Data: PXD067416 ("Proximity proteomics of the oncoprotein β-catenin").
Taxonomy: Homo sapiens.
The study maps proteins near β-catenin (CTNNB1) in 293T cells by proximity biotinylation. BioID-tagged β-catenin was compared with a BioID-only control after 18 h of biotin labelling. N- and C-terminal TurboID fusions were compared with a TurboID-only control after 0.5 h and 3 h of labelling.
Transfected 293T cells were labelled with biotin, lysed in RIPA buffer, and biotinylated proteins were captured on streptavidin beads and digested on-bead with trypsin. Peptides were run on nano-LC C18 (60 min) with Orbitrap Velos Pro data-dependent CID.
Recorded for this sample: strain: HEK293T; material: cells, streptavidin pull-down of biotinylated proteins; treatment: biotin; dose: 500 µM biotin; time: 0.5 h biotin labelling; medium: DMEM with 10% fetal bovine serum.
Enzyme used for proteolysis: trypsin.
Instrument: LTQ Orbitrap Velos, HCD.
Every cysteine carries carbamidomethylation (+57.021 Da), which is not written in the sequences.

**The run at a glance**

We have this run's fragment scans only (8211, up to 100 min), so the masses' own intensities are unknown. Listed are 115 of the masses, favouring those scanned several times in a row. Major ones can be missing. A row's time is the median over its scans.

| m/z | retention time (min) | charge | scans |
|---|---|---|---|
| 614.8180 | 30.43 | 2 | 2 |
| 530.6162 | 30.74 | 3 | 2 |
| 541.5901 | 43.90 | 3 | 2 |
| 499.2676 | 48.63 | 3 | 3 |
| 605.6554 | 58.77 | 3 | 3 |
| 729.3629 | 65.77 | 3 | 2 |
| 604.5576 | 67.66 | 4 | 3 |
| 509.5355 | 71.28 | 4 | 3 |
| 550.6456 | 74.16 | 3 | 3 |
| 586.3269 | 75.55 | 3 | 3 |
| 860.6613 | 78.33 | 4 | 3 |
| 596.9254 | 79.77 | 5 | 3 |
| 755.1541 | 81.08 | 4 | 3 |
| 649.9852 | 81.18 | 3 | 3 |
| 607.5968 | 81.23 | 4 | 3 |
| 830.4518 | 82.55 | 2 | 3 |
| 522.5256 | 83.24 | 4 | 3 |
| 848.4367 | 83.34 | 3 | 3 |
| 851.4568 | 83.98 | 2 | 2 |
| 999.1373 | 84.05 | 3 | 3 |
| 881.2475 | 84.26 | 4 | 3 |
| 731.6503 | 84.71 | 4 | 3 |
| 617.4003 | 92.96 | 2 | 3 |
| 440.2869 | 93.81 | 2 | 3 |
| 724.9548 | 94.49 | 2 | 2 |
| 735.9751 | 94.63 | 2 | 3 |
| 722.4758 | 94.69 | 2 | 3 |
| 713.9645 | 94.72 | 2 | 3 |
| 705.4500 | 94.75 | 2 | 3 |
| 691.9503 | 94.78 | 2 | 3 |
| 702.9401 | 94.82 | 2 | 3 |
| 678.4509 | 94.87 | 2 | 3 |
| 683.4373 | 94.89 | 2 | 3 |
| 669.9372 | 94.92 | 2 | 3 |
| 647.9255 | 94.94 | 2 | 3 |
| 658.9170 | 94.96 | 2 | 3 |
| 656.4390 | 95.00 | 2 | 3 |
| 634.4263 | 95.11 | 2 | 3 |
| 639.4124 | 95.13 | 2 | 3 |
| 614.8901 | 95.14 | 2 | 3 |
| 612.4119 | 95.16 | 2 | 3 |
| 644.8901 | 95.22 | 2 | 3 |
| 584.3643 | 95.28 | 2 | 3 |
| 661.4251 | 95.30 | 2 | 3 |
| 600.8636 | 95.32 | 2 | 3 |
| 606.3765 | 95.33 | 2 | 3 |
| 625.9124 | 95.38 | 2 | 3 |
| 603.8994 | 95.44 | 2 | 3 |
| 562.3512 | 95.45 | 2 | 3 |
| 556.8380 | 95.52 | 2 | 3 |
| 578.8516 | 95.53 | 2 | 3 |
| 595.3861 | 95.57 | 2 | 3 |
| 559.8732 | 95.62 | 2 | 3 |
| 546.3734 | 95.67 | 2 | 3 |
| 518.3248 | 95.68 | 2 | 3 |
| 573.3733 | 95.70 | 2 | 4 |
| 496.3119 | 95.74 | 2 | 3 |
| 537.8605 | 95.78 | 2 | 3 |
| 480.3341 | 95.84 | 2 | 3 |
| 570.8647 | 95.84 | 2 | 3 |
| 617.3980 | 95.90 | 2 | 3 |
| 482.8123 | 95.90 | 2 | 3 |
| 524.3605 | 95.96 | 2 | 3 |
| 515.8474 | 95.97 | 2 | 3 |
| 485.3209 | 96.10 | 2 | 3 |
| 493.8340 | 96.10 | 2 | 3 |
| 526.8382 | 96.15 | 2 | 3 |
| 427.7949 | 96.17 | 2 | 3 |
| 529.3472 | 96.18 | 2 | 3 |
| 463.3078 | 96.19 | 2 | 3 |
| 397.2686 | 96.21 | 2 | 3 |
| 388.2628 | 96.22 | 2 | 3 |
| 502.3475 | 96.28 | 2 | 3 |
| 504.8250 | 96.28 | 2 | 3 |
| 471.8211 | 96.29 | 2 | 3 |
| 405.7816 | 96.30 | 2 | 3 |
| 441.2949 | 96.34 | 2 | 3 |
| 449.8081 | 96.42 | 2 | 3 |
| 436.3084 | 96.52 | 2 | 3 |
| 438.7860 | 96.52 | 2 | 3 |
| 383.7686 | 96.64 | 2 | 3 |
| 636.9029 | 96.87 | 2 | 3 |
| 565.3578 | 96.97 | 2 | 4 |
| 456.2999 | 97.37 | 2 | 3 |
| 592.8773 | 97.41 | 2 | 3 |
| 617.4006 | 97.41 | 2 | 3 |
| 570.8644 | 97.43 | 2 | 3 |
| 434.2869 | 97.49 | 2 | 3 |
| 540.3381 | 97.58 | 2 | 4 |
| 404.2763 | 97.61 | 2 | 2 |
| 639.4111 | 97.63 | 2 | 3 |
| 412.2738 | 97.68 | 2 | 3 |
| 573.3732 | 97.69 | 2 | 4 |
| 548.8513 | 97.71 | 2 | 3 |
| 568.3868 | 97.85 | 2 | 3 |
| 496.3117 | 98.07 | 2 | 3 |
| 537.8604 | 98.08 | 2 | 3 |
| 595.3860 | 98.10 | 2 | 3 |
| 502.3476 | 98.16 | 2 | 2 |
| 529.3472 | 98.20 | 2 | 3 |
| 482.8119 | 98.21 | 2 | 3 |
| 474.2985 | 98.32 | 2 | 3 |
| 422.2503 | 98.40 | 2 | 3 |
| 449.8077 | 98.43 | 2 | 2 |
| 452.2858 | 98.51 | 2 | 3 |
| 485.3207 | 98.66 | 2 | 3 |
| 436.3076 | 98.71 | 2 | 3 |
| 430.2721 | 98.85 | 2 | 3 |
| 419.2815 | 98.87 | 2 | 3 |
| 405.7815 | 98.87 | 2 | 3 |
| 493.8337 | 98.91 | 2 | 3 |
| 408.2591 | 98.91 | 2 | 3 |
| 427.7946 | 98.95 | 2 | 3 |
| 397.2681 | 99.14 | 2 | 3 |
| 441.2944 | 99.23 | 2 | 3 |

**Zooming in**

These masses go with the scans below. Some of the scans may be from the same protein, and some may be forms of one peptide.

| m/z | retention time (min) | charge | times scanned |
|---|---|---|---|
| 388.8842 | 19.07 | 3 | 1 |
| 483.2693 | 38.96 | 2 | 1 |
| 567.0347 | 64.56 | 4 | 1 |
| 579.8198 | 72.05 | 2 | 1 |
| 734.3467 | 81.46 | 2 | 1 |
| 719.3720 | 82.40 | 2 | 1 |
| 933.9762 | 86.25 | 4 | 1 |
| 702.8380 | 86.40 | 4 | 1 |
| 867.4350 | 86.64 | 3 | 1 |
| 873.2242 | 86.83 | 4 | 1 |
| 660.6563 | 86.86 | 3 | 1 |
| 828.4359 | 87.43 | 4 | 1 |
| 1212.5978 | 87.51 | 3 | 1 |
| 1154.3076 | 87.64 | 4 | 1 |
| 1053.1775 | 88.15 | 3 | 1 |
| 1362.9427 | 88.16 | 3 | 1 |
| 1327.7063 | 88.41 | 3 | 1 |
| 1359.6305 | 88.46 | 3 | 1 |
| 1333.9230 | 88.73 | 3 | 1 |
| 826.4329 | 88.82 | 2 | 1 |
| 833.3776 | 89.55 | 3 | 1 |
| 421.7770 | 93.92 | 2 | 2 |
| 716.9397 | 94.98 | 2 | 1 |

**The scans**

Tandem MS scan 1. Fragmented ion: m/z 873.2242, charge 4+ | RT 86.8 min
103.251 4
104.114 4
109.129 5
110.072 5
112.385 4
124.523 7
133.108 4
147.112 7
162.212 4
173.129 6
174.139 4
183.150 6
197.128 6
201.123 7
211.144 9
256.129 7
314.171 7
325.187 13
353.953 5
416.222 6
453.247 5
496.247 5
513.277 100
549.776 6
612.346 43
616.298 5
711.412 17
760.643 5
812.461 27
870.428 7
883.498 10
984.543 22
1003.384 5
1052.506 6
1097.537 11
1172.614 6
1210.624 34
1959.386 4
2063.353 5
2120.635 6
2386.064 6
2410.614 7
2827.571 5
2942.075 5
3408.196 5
Ions assigned: 416.222 is y4, 513.277 is y5, 612.346 is y6, 711.412 is y7, 812.461 is y8, 883.498 is y9, 984.543 is y10, 1097.537 is b11, 1210.624 is b12, 496.247 is y5-17, 173.129 is internal IS-28, 183.150 is internal IP-28, 197.128 is internal VP, 201.123 is internal IS, 211.144 is internal IP, 325.187 is internal PIN, 110.072 is H immonium
Peptide call: MSHLKVGSAADIPINISETDLSLLTATVVPPSGR (confidence 0.90)

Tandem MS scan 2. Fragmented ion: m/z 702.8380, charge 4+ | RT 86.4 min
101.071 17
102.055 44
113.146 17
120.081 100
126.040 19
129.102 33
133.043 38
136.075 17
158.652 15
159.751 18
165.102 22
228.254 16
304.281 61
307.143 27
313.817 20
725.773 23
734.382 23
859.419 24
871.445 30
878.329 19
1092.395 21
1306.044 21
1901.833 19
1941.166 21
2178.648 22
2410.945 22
Ions assigned: 307.143 is y2, 734.382 is y6, 871.445 is y7, 859.419 is b7, 129.102 is y1-18, 101.071 is Q immonium, 102.055 is E immonium, 120.081 is F immonium, 133.043 is C(cam) immonium
Peptide call: KMIIEDETEFCGEELLHSVLQCK (confidence 0.60)

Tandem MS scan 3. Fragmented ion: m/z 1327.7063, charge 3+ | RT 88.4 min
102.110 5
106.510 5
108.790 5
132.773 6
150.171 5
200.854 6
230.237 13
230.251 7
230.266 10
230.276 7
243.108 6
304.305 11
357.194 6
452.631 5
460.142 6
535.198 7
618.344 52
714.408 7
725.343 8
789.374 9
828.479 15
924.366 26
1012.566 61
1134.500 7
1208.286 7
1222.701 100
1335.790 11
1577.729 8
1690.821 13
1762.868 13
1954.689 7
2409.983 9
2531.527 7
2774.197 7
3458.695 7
Ions assigned: 618.344 is y6, 828.479 is y8, 1012.566 is y10, 1222.701 is y12, 1335.790 is y13, 460.142 is b4, 924.366 is b8, 1134.500 is b10, 725.343 is b13^2, 1577.729 is b15, 789.374 is b15^2, 1690.821 is b16, 714.408 is y7-17, 243.108 is internal NQ
Peptide call: (ac)-MNGDMPHVPITTLAGIASLTDLLNQLPLPSPLPATTTK (confidence 0.90)

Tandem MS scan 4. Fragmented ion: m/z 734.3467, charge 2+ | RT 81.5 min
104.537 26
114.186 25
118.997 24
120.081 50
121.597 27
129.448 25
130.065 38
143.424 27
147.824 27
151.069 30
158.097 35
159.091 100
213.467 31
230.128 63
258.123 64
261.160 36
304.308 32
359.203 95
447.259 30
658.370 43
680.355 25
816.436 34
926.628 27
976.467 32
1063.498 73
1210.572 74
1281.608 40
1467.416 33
Ions assigned: 359.203 is y3, 658.370 is y5, 816.436 is y7, 976.467 is y8, 1063.498 is y9, 1210.572 is y10, 1281.608 is y11, 258.123 is b2, 230.128 is a2, 120.081 is F immonium, 159.091 is W immonium
Peptide call: WAFSCGTWLPSR (confidence 0.99)

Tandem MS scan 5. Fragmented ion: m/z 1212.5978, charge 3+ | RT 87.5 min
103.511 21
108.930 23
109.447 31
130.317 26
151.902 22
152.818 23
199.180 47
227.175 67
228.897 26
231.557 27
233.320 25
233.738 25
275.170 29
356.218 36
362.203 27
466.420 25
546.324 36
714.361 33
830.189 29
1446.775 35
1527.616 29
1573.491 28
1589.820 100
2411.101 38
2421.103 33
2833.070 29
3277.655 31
Ions assigned: 275.170 is y3, 362.203 is y4, 546.324 is y6, 1589.820 is y15, 227.175 is b2, 356.218 is b3, 714.361 is b6, 199.180 is a2
Peptide call: LLEETQLDMNEFDNLLQPIIDTCTKDAISAGK (confidence 0.60)

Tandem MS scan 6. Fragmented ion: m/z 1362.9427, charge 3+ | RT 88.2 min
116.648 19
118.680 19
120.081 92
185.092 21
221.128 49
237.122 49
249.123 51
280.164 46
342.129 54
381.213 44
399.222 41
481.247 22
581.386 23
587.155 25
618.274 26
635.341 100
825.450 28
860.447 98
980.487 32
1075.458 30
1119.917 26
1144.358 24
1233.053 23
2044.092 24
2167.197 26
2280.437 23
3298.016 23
Ions assigned: 237.122 is y2, 635.341 is y6, 860.447 is y9, 980.487 is b8, 342.129 is internal PED, 399.222 is internal PSIT, 618.274 is internal PEDLY, 120.081 is F immonium
Peptide call: NLPFPTYFPDGDEEELPEDLYDENVCQPGAPSITFA (confidence 0.60)

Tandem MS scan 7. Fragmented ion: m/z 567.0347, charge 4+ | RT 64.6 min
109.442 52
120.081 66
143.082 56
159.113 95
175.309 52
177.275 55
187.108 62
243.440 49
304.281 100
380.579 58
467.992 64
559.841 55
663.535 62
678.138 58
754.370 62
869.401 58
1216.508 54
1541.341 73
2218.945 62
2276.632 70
Ions assigned: 754.370 is y7, 869.401 is y8, 187.108 is b2, 159.113 is a2, 120.081 is F immonium
Peptide call: SVLNKESHSPFGLDSFNSTAK (confidence 0.60)

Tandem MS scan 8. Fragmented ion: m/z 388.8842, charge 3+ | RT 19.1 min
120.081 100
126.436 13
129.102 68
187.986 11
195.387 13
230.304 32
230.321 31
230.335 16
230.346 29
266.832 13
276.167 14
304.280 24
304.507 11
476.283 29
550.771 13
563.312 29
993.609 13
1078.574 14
Ions assigned: 476.283 is y4, 563.312 is y5, 276.167 is b2, 120.081 is F immonium
Peptide call: FKPTQSSLTR (confidence 0.90)

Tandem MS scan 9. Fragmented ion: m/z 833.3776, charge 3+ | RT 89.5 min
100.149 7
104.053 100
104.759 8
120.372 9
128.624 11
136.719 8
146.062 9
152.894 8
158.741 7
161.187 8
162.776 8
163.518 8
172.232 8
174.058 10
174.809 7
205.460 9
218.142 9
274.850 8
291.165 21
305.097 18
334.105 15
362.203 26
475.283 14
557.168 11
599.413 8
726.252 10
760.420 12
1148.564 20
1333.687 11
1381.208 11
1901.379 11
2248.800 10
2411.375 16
Ions assigned: 291.165 is y3, 362.203 is y4, 475.283 is y5, 760.420 is y8, 1148.564 is y11, 174.058 is b1, 305.097 is b2, 146.062 is a1, 334.105 is internal MSD, 104.053 is M immonium
Peptide call: (ac)-MMSDASDMLAAALEQMDGIIAGSK (confidence 0.90)

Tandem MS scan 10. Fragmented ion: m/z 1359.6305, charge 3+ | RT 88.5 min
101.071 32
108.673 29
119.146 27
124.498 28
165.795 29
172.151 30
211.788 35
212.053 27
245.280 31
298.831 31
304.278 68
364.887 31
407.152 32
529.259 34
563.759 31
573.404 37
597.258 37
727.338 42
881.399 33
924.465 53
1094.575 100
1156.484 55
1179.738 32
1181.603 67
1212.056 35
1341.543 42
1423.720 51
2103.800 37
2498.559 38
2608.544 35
Ions assigned: 924.465 is y8, 1094.575 is y10, 1181.603 is y11, 1423.720 is y13, 727.338 is b7, 1341.543 is b13, 101.071 is Q immonium
Peptide call: (ac)-AAAADERSPEDGEDEEEEEQLVLVELSGIIDSDFLSK (confidence 0.60)

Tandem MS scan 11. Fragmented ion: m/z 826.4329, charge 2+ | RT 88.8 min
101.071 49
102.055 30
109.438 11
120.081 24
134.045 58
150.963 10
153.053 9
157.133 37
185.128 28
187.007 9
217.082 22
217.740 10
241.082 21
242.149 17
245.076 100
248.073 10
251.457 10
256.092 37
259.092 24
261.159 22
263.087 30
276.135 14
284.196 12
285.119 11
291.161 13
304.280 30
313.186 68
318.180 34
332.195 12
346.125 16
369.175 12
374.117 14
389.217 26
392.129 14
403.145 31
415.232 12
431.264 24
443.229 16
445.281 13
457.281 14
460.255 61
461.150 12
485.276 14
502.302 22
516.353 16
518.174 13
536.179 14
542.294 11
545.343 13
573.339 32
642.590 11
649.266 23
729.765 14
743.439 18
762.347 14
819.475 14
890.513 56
Ions assigned: 134.045 is y1, 263.087 is y2, 392.129 is y3, 536.179 is y5, 649.266 is y6, 762.347 is y7, 185.128 is b2, 313.186 is b3, 460.255 is b4, 573.339 is b5, 743.439 is b7, 890.513 is b8, 245.076 is y2-18, 374.117 is y3-18, 461.150 is y4-18, 518.174 is y5-18, 443.229 is b4-17, 157.133 is a2, 545.343 is a5, 217.082 is internal SE, 241.082 is internal EE-18, 242.149 is internal IQ, 259.092 is internal EE, 261.159 is internal FL, 276.135 is internal QF, 284.196 is internal LLG, 318.180 is internal LGF, 346.125 is internal SEE, 389.217 is internal IQF, 403.145 is internal GSEE, 431.264 is internal FLLG, 502.302 is internal IQFL, 101.071 is Q immonium, 102.055 is E immonium, 120.081 is F immonium
Peptide call: AIQFLLGFLLGSEED (confidence 0.99)

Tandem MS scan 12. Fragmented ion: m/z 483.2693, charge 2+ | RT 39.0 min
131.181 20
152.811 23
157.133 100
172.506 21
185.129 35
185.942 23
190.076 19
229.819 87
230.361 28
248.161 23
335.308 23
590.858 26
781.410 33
Ions assigned: 248.161 is y2, 781.410 is y6, 185.129 is b2, 157.133 is a2
Peptide call: ALEIYQTK (confidence 0.35)

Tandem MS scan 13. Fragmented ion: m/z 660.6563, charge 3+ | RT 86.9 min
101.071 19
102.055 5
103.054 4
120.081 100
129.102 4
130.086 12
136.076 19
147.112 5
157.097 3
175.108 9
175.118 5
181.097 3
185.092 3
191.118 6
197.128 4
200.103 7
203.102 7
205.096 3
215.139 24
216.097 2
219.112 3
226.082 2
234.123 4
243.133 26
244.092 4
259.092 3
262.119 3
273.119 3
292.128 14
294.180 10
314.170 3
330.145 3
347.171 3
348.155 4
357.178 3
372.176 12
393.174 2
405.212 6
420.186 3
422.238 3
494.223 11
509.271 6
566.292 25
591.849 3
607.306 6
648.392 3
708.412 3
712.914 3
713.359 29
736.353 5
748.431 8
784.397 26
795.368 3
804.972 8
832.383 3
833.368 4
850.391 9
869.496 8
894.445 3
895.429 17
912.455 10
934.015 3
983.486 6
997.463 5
Ions assigned: 147.112 is y1, 294.180 is y2, 422.238 is y3, 509.271 is y4, 566.292 is y5, 713.359 is y6, 784.397 is y7, 912.455 is y8, 983.486 is y9, 203.102 is b2, 494.223 is b4, 607.306 is b5, 736.353 is b6, 850.391 is b7, 997.463 is b8, 129.102 is y1-18, 130.086 is y1-17, 405.212 is y3-17, 894.445 is y8-18, 895.429 is y8-17, 185.092 is b2-18, 348.155 is b3-18, 832.383 is b7-18, 833.368 is b7-17, 175.108 is a2, 191.118 is internal FA-28, 200.103 is internal AQ, 205.096 is internal FG, 215.139 is internal IE-28, 216.097 is internal SQ, 219.112 is internal FA, 226.082 is internal EN-18, 234.123 is internal NF-28, 243.133 is internal IE, 244.092 is internal EN, 262.119 is internal NF, 273.119 is internal GSQ, 292.128 is internal YQ, 347.171 is internal FAQ, 357.178 is internal IEN, 393.174 is internal TYQ, 420.186 is internal FGSQ, 101.071 is Q immonium, 102.055 is E immonium, 120.081 is F immonium, 136.076 is Y immonium
Peptide call: TTYQIENFAQAFGSQFK (confidence 0.99)

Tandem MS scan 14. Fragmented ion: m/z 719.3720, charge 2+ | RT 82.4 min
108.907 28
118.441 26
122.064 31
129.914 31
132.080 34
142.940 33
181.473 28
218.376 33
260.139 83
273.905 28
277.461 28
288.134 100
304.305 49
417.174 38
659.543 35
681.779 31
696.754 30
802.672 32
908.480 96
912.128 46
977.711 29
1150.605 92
Ions assigned: 908.480 is y7, 1150.605 is y9, 288.134 is b2, 417.174 is b3, 260.139 is a2
Peptide call: TWELSLYELQR (confidence 0.90)

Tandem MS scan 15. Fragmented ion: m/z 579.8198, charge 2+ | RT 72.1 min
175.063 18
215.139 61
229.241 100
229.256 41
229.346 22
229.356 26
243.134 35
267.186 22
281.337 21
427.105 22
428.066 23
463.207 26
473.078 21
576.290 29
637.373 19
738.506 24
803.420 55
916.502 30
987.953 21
Ions assigned: 463.207 is y3, 576.290 is y4, 803.420 is y6, 916.502 is y7, 243.134 is b2, 215.139 is a2
Peptide call: ELINLIQCR (confidence 0.99)

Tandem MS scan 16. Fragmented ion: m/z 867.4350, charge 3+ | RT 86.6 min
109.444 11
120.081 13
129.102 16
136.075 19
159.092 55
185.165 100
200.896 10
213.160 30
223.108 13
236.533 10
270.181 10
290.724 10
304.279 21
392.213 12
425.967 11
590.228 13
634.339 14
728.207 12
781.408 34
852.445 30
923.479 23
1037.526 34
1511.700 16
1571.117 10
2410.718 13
Ions assigned: 392.213 is y4, 634.339 is y6, 781.408 is y7, 852.445 is y8, 923.479 is y9, 1037.526 is y10, 213.160 is b2, 129.102 is y1-18, 185.165 is a2, 120.081 is F immonium, 136.075 is Y immonium, 159.092 is W immonium
Peptide call: VISYEEGKALAESWNAAFLESSAK (confidence 0.90)

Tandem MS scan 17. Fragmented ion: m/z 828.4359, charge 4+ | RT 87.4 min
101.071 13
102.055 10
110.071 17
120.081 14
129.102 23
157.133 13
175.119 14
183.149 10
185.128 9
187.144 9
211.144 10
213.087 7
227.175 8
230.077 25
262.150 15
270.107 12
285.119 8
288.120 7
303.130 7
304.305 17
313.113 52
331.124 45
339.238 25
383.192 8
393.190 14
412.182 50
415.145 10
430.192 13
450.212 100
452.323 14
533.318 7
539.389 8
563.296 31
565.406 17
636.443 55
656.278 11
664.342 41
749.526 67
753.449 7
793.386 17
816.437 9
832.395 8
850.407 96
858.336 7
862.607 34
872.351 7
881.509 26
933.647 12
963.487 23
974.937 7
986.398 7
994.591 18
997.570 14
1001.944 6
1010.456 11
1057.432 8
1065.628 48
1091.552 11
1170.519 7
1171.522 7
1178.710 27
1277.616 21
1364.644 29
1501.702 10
Ions assigned: 175.119 is y1, 262.150 is y2, 393.190 is y3, 450.212 is y4, 563.296 is y5, 664.342 is y6, 793.386 is y7, 850.407 is y8, 963.487 is y9, 1091.552 is y10, 1277.616 is y12, 1364.644 is y13, 1501.702 is y14, 974.937 is y18^2, 1010.456 is y19^2, 230.077 is b2, 331.124 is b3, 430.192 is b4, 881.509 is b8, 994.591 is b9, 1065.628 is b10, 533.318 is b10^2, 1178.710 is b11, 832.395 is y8-18, 1001.944 is y19-17^2, 313.113 is b3-18, 412.182 is b4-18, 303.130 is a3, 157.133 is internal IA-28, 183.149 is internal PL-28, 185.128 is internal IA, 211.144 is internal PL, 227.175 is internal LI, 270.107 is internal GET-18, 288.120 is internal GET, 339.238 is internal PLK, 452.323 is internal PLKL, 565.406 is internal PLKLI, 636.443 is internal PLKLIA, 101.071 is Q immonium, 102.055 is E immonium, 110.071 is H immonium, 120.081 is F immonium
Peptide call: DNTVPLKLIALLANGEFHSGEQLGETLGMSR (confidence 0.99)

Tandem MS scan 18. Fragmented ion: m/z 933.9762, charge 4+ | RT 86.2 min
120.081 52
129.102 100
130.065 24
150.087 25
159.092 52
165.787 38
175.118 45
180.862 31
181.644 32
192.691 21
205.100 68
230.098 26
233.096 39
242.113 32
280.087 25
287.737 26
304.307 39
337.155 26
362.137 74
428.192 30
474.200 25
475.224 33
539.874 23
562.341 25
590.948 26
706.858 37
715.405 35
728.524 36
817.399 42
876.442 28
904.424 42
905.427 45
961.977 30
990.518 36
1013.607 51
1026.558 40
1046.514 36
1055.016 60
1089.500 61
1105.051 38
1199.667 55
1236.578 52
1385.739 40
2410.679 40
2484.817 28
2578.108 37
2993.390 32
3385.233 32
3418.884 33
Ions assigned: 175.118 is y1, 715.405 is y6, 1013.607 is y9, 1199.667 is y11, 1385.739 is y13, 961.977 is y18^2, 1055.016 is y19^2, 233.096 is b2, 362.137 is b3, 475.224 is b4, 1026.558 is b9, 706.858 is b13^2, 1046.514 is y19-17^2, 205.100 is a2, 159.092 is W immonium
Peptide call: TMELKPLNVSNNALVWTASDYADGEAKVEQLAVR (confidence 0.90)
Further peaks fit a co-eluting peptide: SGPFGQIFRPDNFVFGQSGAGNNWAK (3+), giving 242.113 is b3, 904.424 is y9, 990.518 is b9, 1089.500 is y11, 1236.578 is y12

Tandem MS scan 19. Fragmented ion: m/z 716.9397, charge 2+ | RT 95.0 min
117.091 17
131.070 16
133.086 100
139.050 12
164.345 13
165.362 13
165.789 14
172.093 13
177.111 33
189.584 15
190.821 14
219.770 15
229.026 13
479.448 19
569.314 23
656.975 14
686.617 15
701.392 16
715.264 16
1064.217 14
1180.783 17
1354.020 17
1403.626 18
Ions assigned: no assignments
Peptide call: not identified

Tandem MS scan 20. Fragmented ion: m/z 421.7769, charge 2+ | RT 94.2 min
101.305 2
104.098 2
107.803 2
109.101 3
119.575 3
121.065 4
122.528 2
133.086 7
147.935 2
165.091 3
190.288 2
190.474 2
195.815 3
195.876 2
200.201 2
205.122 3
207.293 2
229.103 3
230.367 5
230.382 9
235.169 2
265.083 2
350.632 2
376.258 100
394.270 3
Ions assigned: no assignments
Peptide call: no peptide assigned

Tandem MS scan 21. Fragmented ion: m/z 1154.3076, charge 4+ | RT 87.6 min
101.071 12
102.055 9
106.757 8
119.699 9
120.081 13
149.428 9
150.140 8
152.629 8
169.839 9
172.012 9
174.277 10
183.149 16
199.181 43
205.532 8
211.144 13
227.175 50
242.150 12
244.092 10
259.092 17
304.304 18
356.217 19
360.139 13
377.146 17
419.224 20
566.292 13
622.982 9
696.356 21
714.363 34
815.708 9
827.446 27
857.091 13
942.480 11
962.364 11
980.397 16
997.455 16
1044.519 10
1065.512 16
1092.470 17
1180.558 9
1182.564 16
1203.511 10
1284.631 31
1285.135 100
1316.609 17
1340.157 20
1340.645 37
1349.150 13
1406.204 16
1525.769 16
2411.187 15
Ions assigned: 419.224 is y4, 566.292 is y5, 997.455 is y8, 1182.564 is y10, 1340.645 is y12, 1065.512 is y19^2, 1284.631 is y23^2, 227.175 is b2, 356.217 is b3, 714.363 is b6, 827.446 is b7, 942.480 is b8, 1316.609 is b11, 1340.157 is y24-17^2, 696.356 is b6-18, 199.181 is a2, 183.149 is internal PI-28, 211.144 is internal PI, 242.150 is internal QL, 244.092 is internal NE, 259.092 is internal EE, 360.139 is internal EET, 377.146 is internal FDN, 101.071 is Q immonium, 102.055 is E immonium, 120.081 is F immonium
Peptide call: LLEETQLDMNEFDNLLQPIIDTCTKDAISAGKNWMFSNAK (confidence 0.90)

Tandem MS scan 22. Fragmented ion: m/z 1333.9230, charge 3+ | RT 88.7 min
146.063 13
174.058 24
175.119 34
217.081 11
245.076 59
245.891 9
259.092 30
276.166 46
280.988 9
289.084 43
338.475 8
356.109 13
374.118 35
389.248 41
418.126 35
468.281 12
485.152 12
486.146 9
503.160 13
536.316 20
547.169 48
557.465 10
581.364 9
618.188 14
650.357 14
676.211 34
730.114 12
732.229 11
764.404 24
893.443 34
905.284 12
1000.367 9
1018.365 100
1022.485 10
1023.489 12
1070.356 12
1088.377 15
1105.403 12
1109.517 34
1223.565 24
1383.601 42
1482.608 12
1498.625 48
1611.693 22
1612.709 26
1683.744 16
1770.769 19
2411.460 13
Ions assigned: 175.119 is y1, 276.166 is y2, 389.248 is y3, 536.316 is y4, 650.357 is y5, 764.404 is y6, 893.443 is y7, 1022.485 is y8, 1109.517 is y9, 1223.565 is y10, 1383.601 is y11, 1498.625 is y12, 1611.693 is y13, 174.058 is b1, 289.084 is b2, 418.126 is b3, 547.169 is b4, 676.211 is b5, 905.284 is b7, 1018.365 is b8, 1105.403 is b9, 1000.367 is b8-18, 1088.377 is b9-17, 146.063 is a1, 217.081 is internal ES, 245.076 is internal DE, 259.092 is internal EE, 356.109 is internal DEE-18, 374.118 is internal DEE, 503.160 is internal DEEE, 1023.489 is y8 isotope, 1612.709 is y13 isotope
Peptide call: (ac)-MDEEEDNLSLLTALLEENESALDCNSEENNFLTR (confidence 0.99)

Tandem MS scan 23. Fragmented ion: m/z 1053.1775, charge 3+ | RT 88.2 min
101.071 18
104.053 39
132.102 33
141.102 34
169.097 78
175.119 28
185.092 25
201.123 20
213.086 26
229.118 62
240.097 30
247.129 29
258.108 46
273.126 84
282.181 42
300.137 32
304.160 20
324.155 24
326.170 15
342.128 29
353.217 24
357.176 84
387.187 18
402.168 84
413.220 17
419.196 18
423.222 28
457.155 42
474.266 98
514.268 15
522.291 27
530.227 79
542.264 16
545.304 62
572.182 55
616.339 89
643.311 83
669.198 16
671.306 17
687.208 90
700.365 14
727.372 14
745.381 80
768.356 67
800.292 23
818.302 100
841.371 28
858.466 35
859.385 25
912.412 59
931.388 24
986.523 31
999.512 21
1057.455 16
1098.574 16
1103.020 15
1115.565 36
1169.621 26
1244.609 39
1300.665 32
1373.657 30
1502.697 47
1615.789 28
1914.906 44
Ions assigned: 175.119 is y1, 304.160 is y2, 474.266 is y4, 545.304 is y5, 616.339 is y6, 745.381 is y7, 858.466 is y8, 986.523 is y9, 1115.565 is y10, 1244.609 is y11, 1373.657 is y12, 1502.697 is y13, 1615.789 is y14, 1914.906 is y17, 273.126 is b2, 402.168 is b3, 530.227 is b4, 643.311 is b5, 859.385 is b7, 727.372 is y7-18, 841.371 is b7-18, 912.412 is b8-18, 141.102 is internal PA-28, 169.097 is internal PA, 201.123 is internal VE-28, 229.118 is internal VE, 240.097 is internal EQ-18, 258.108 is internal EQ, 300.137 is internal PAM, 357.176 is internal VEQ, 387.187 is internal DTAV, 413.220 is internal PAML, 542.264 is internal PAMLE, 671.306 is internal PAMLEE, 101.071 is Q immonium, 104.053 is M immonium
Peptide call: (ac)-MVEQLDTAVITPAMLEEEEQLEAAGLER (confidence 0.99)

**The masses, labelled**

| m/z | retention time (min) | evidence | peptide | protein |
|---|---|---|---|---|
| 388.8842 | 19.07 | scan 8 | FKPTQSSLTR | ZNF638 |
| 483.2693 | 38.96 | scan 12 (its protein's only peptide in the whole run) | ALEIYQTK (only a guess) | KLC1, if the peptide is right (rests on one peptide) |
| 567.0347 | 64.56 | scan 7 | SVLNKESHSPFGLDSFNSTAK (uncertain) | KDM3B, if the peptide is right |
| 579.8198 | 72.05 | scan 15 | ELINLIQCR | TASOR |
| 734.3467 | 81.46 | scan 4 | WAFSCGTWLPSR | AASDHPPT |
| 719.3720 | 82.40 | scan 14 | TWELSLYELQR | RNF2 |
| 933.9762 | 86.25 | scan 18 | TMELKPLNVSNNALVWTASDYADGEAKVEQLAVR | RANBP2 |
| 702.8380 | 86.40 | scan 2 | KMIIEDETEFCGEELLHSVLQCK (uncertain) | CMTR1, if the peptide is right |
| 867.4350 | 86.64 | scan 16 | VISYEEGKALAESWNAAFLESSAK | RHEB |
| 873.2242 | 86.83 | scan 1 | MSHLKVGSAADIPINISETDLSLLTATVVPPSGR | FLNA |
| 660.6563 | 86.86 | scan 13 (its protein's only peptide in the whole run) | TTYQIENFAQAFGSQFK | ZNF281 (rests on one peptide) |
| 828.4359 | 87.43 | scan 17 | DNTVPLKLIALLANGEFHSGEQLGETLGMSR | birA of Escherichia coli, a contaminant |
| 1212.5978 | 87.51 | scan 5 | LLEETQLDMNEFDNLLQPIIDTCTKDAISAGK (uncertain) | CHERP, if the peptide is right |
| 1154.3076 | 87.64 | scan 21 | LLEETQLDMNEFDNLLQPIIDTCTKDAISAGKNWMFSNAK | CHERP |
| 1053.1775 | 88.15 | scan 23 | (ac)-MVEQLDTAVITPAMLEEEEQLEAAGLER | HELLS |
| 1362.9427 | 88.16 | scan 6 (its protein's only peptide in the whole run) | NLPFPTYFPDGDEEELPEDLYDENVCQPGAPSITFA (uncertain) | MRPL3, if the peptide is right (rests on one peptide) |
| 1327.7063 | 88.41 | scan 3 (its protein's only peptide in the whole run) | (ac)-MNGDMPHVPITTLAGIASLTDLLNQLPLPSPLPATTTK | NIPBL (rests on one peptide) |
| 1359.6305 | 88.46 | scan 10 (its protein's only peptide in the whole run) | (ac)-AAAADERSPEDGEDEEEEEQLVLVELSGIIDSDFLSK (uncertain) | GTF3C6, if the peptide is right (rests on one peptide) |
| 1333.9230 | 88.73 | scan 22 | (ac)-MDEEEDNLSLLTALLEENESALDCNSEENNFLTR | MCM10 |
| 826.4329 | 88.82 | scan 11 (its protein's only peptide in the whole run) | AIQFLLGFLLGSEED | OCRL (rests on one peptide) |
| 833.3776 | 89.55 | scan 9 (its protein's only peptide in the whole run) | (ac)-MMSDASDMLAAALEQMDGIIAGSK | PPFIBP1 (rests on one peptide) |
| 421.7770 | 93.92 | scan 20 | unlabelled | - |
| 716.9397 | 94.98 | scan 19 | unlabelled | - |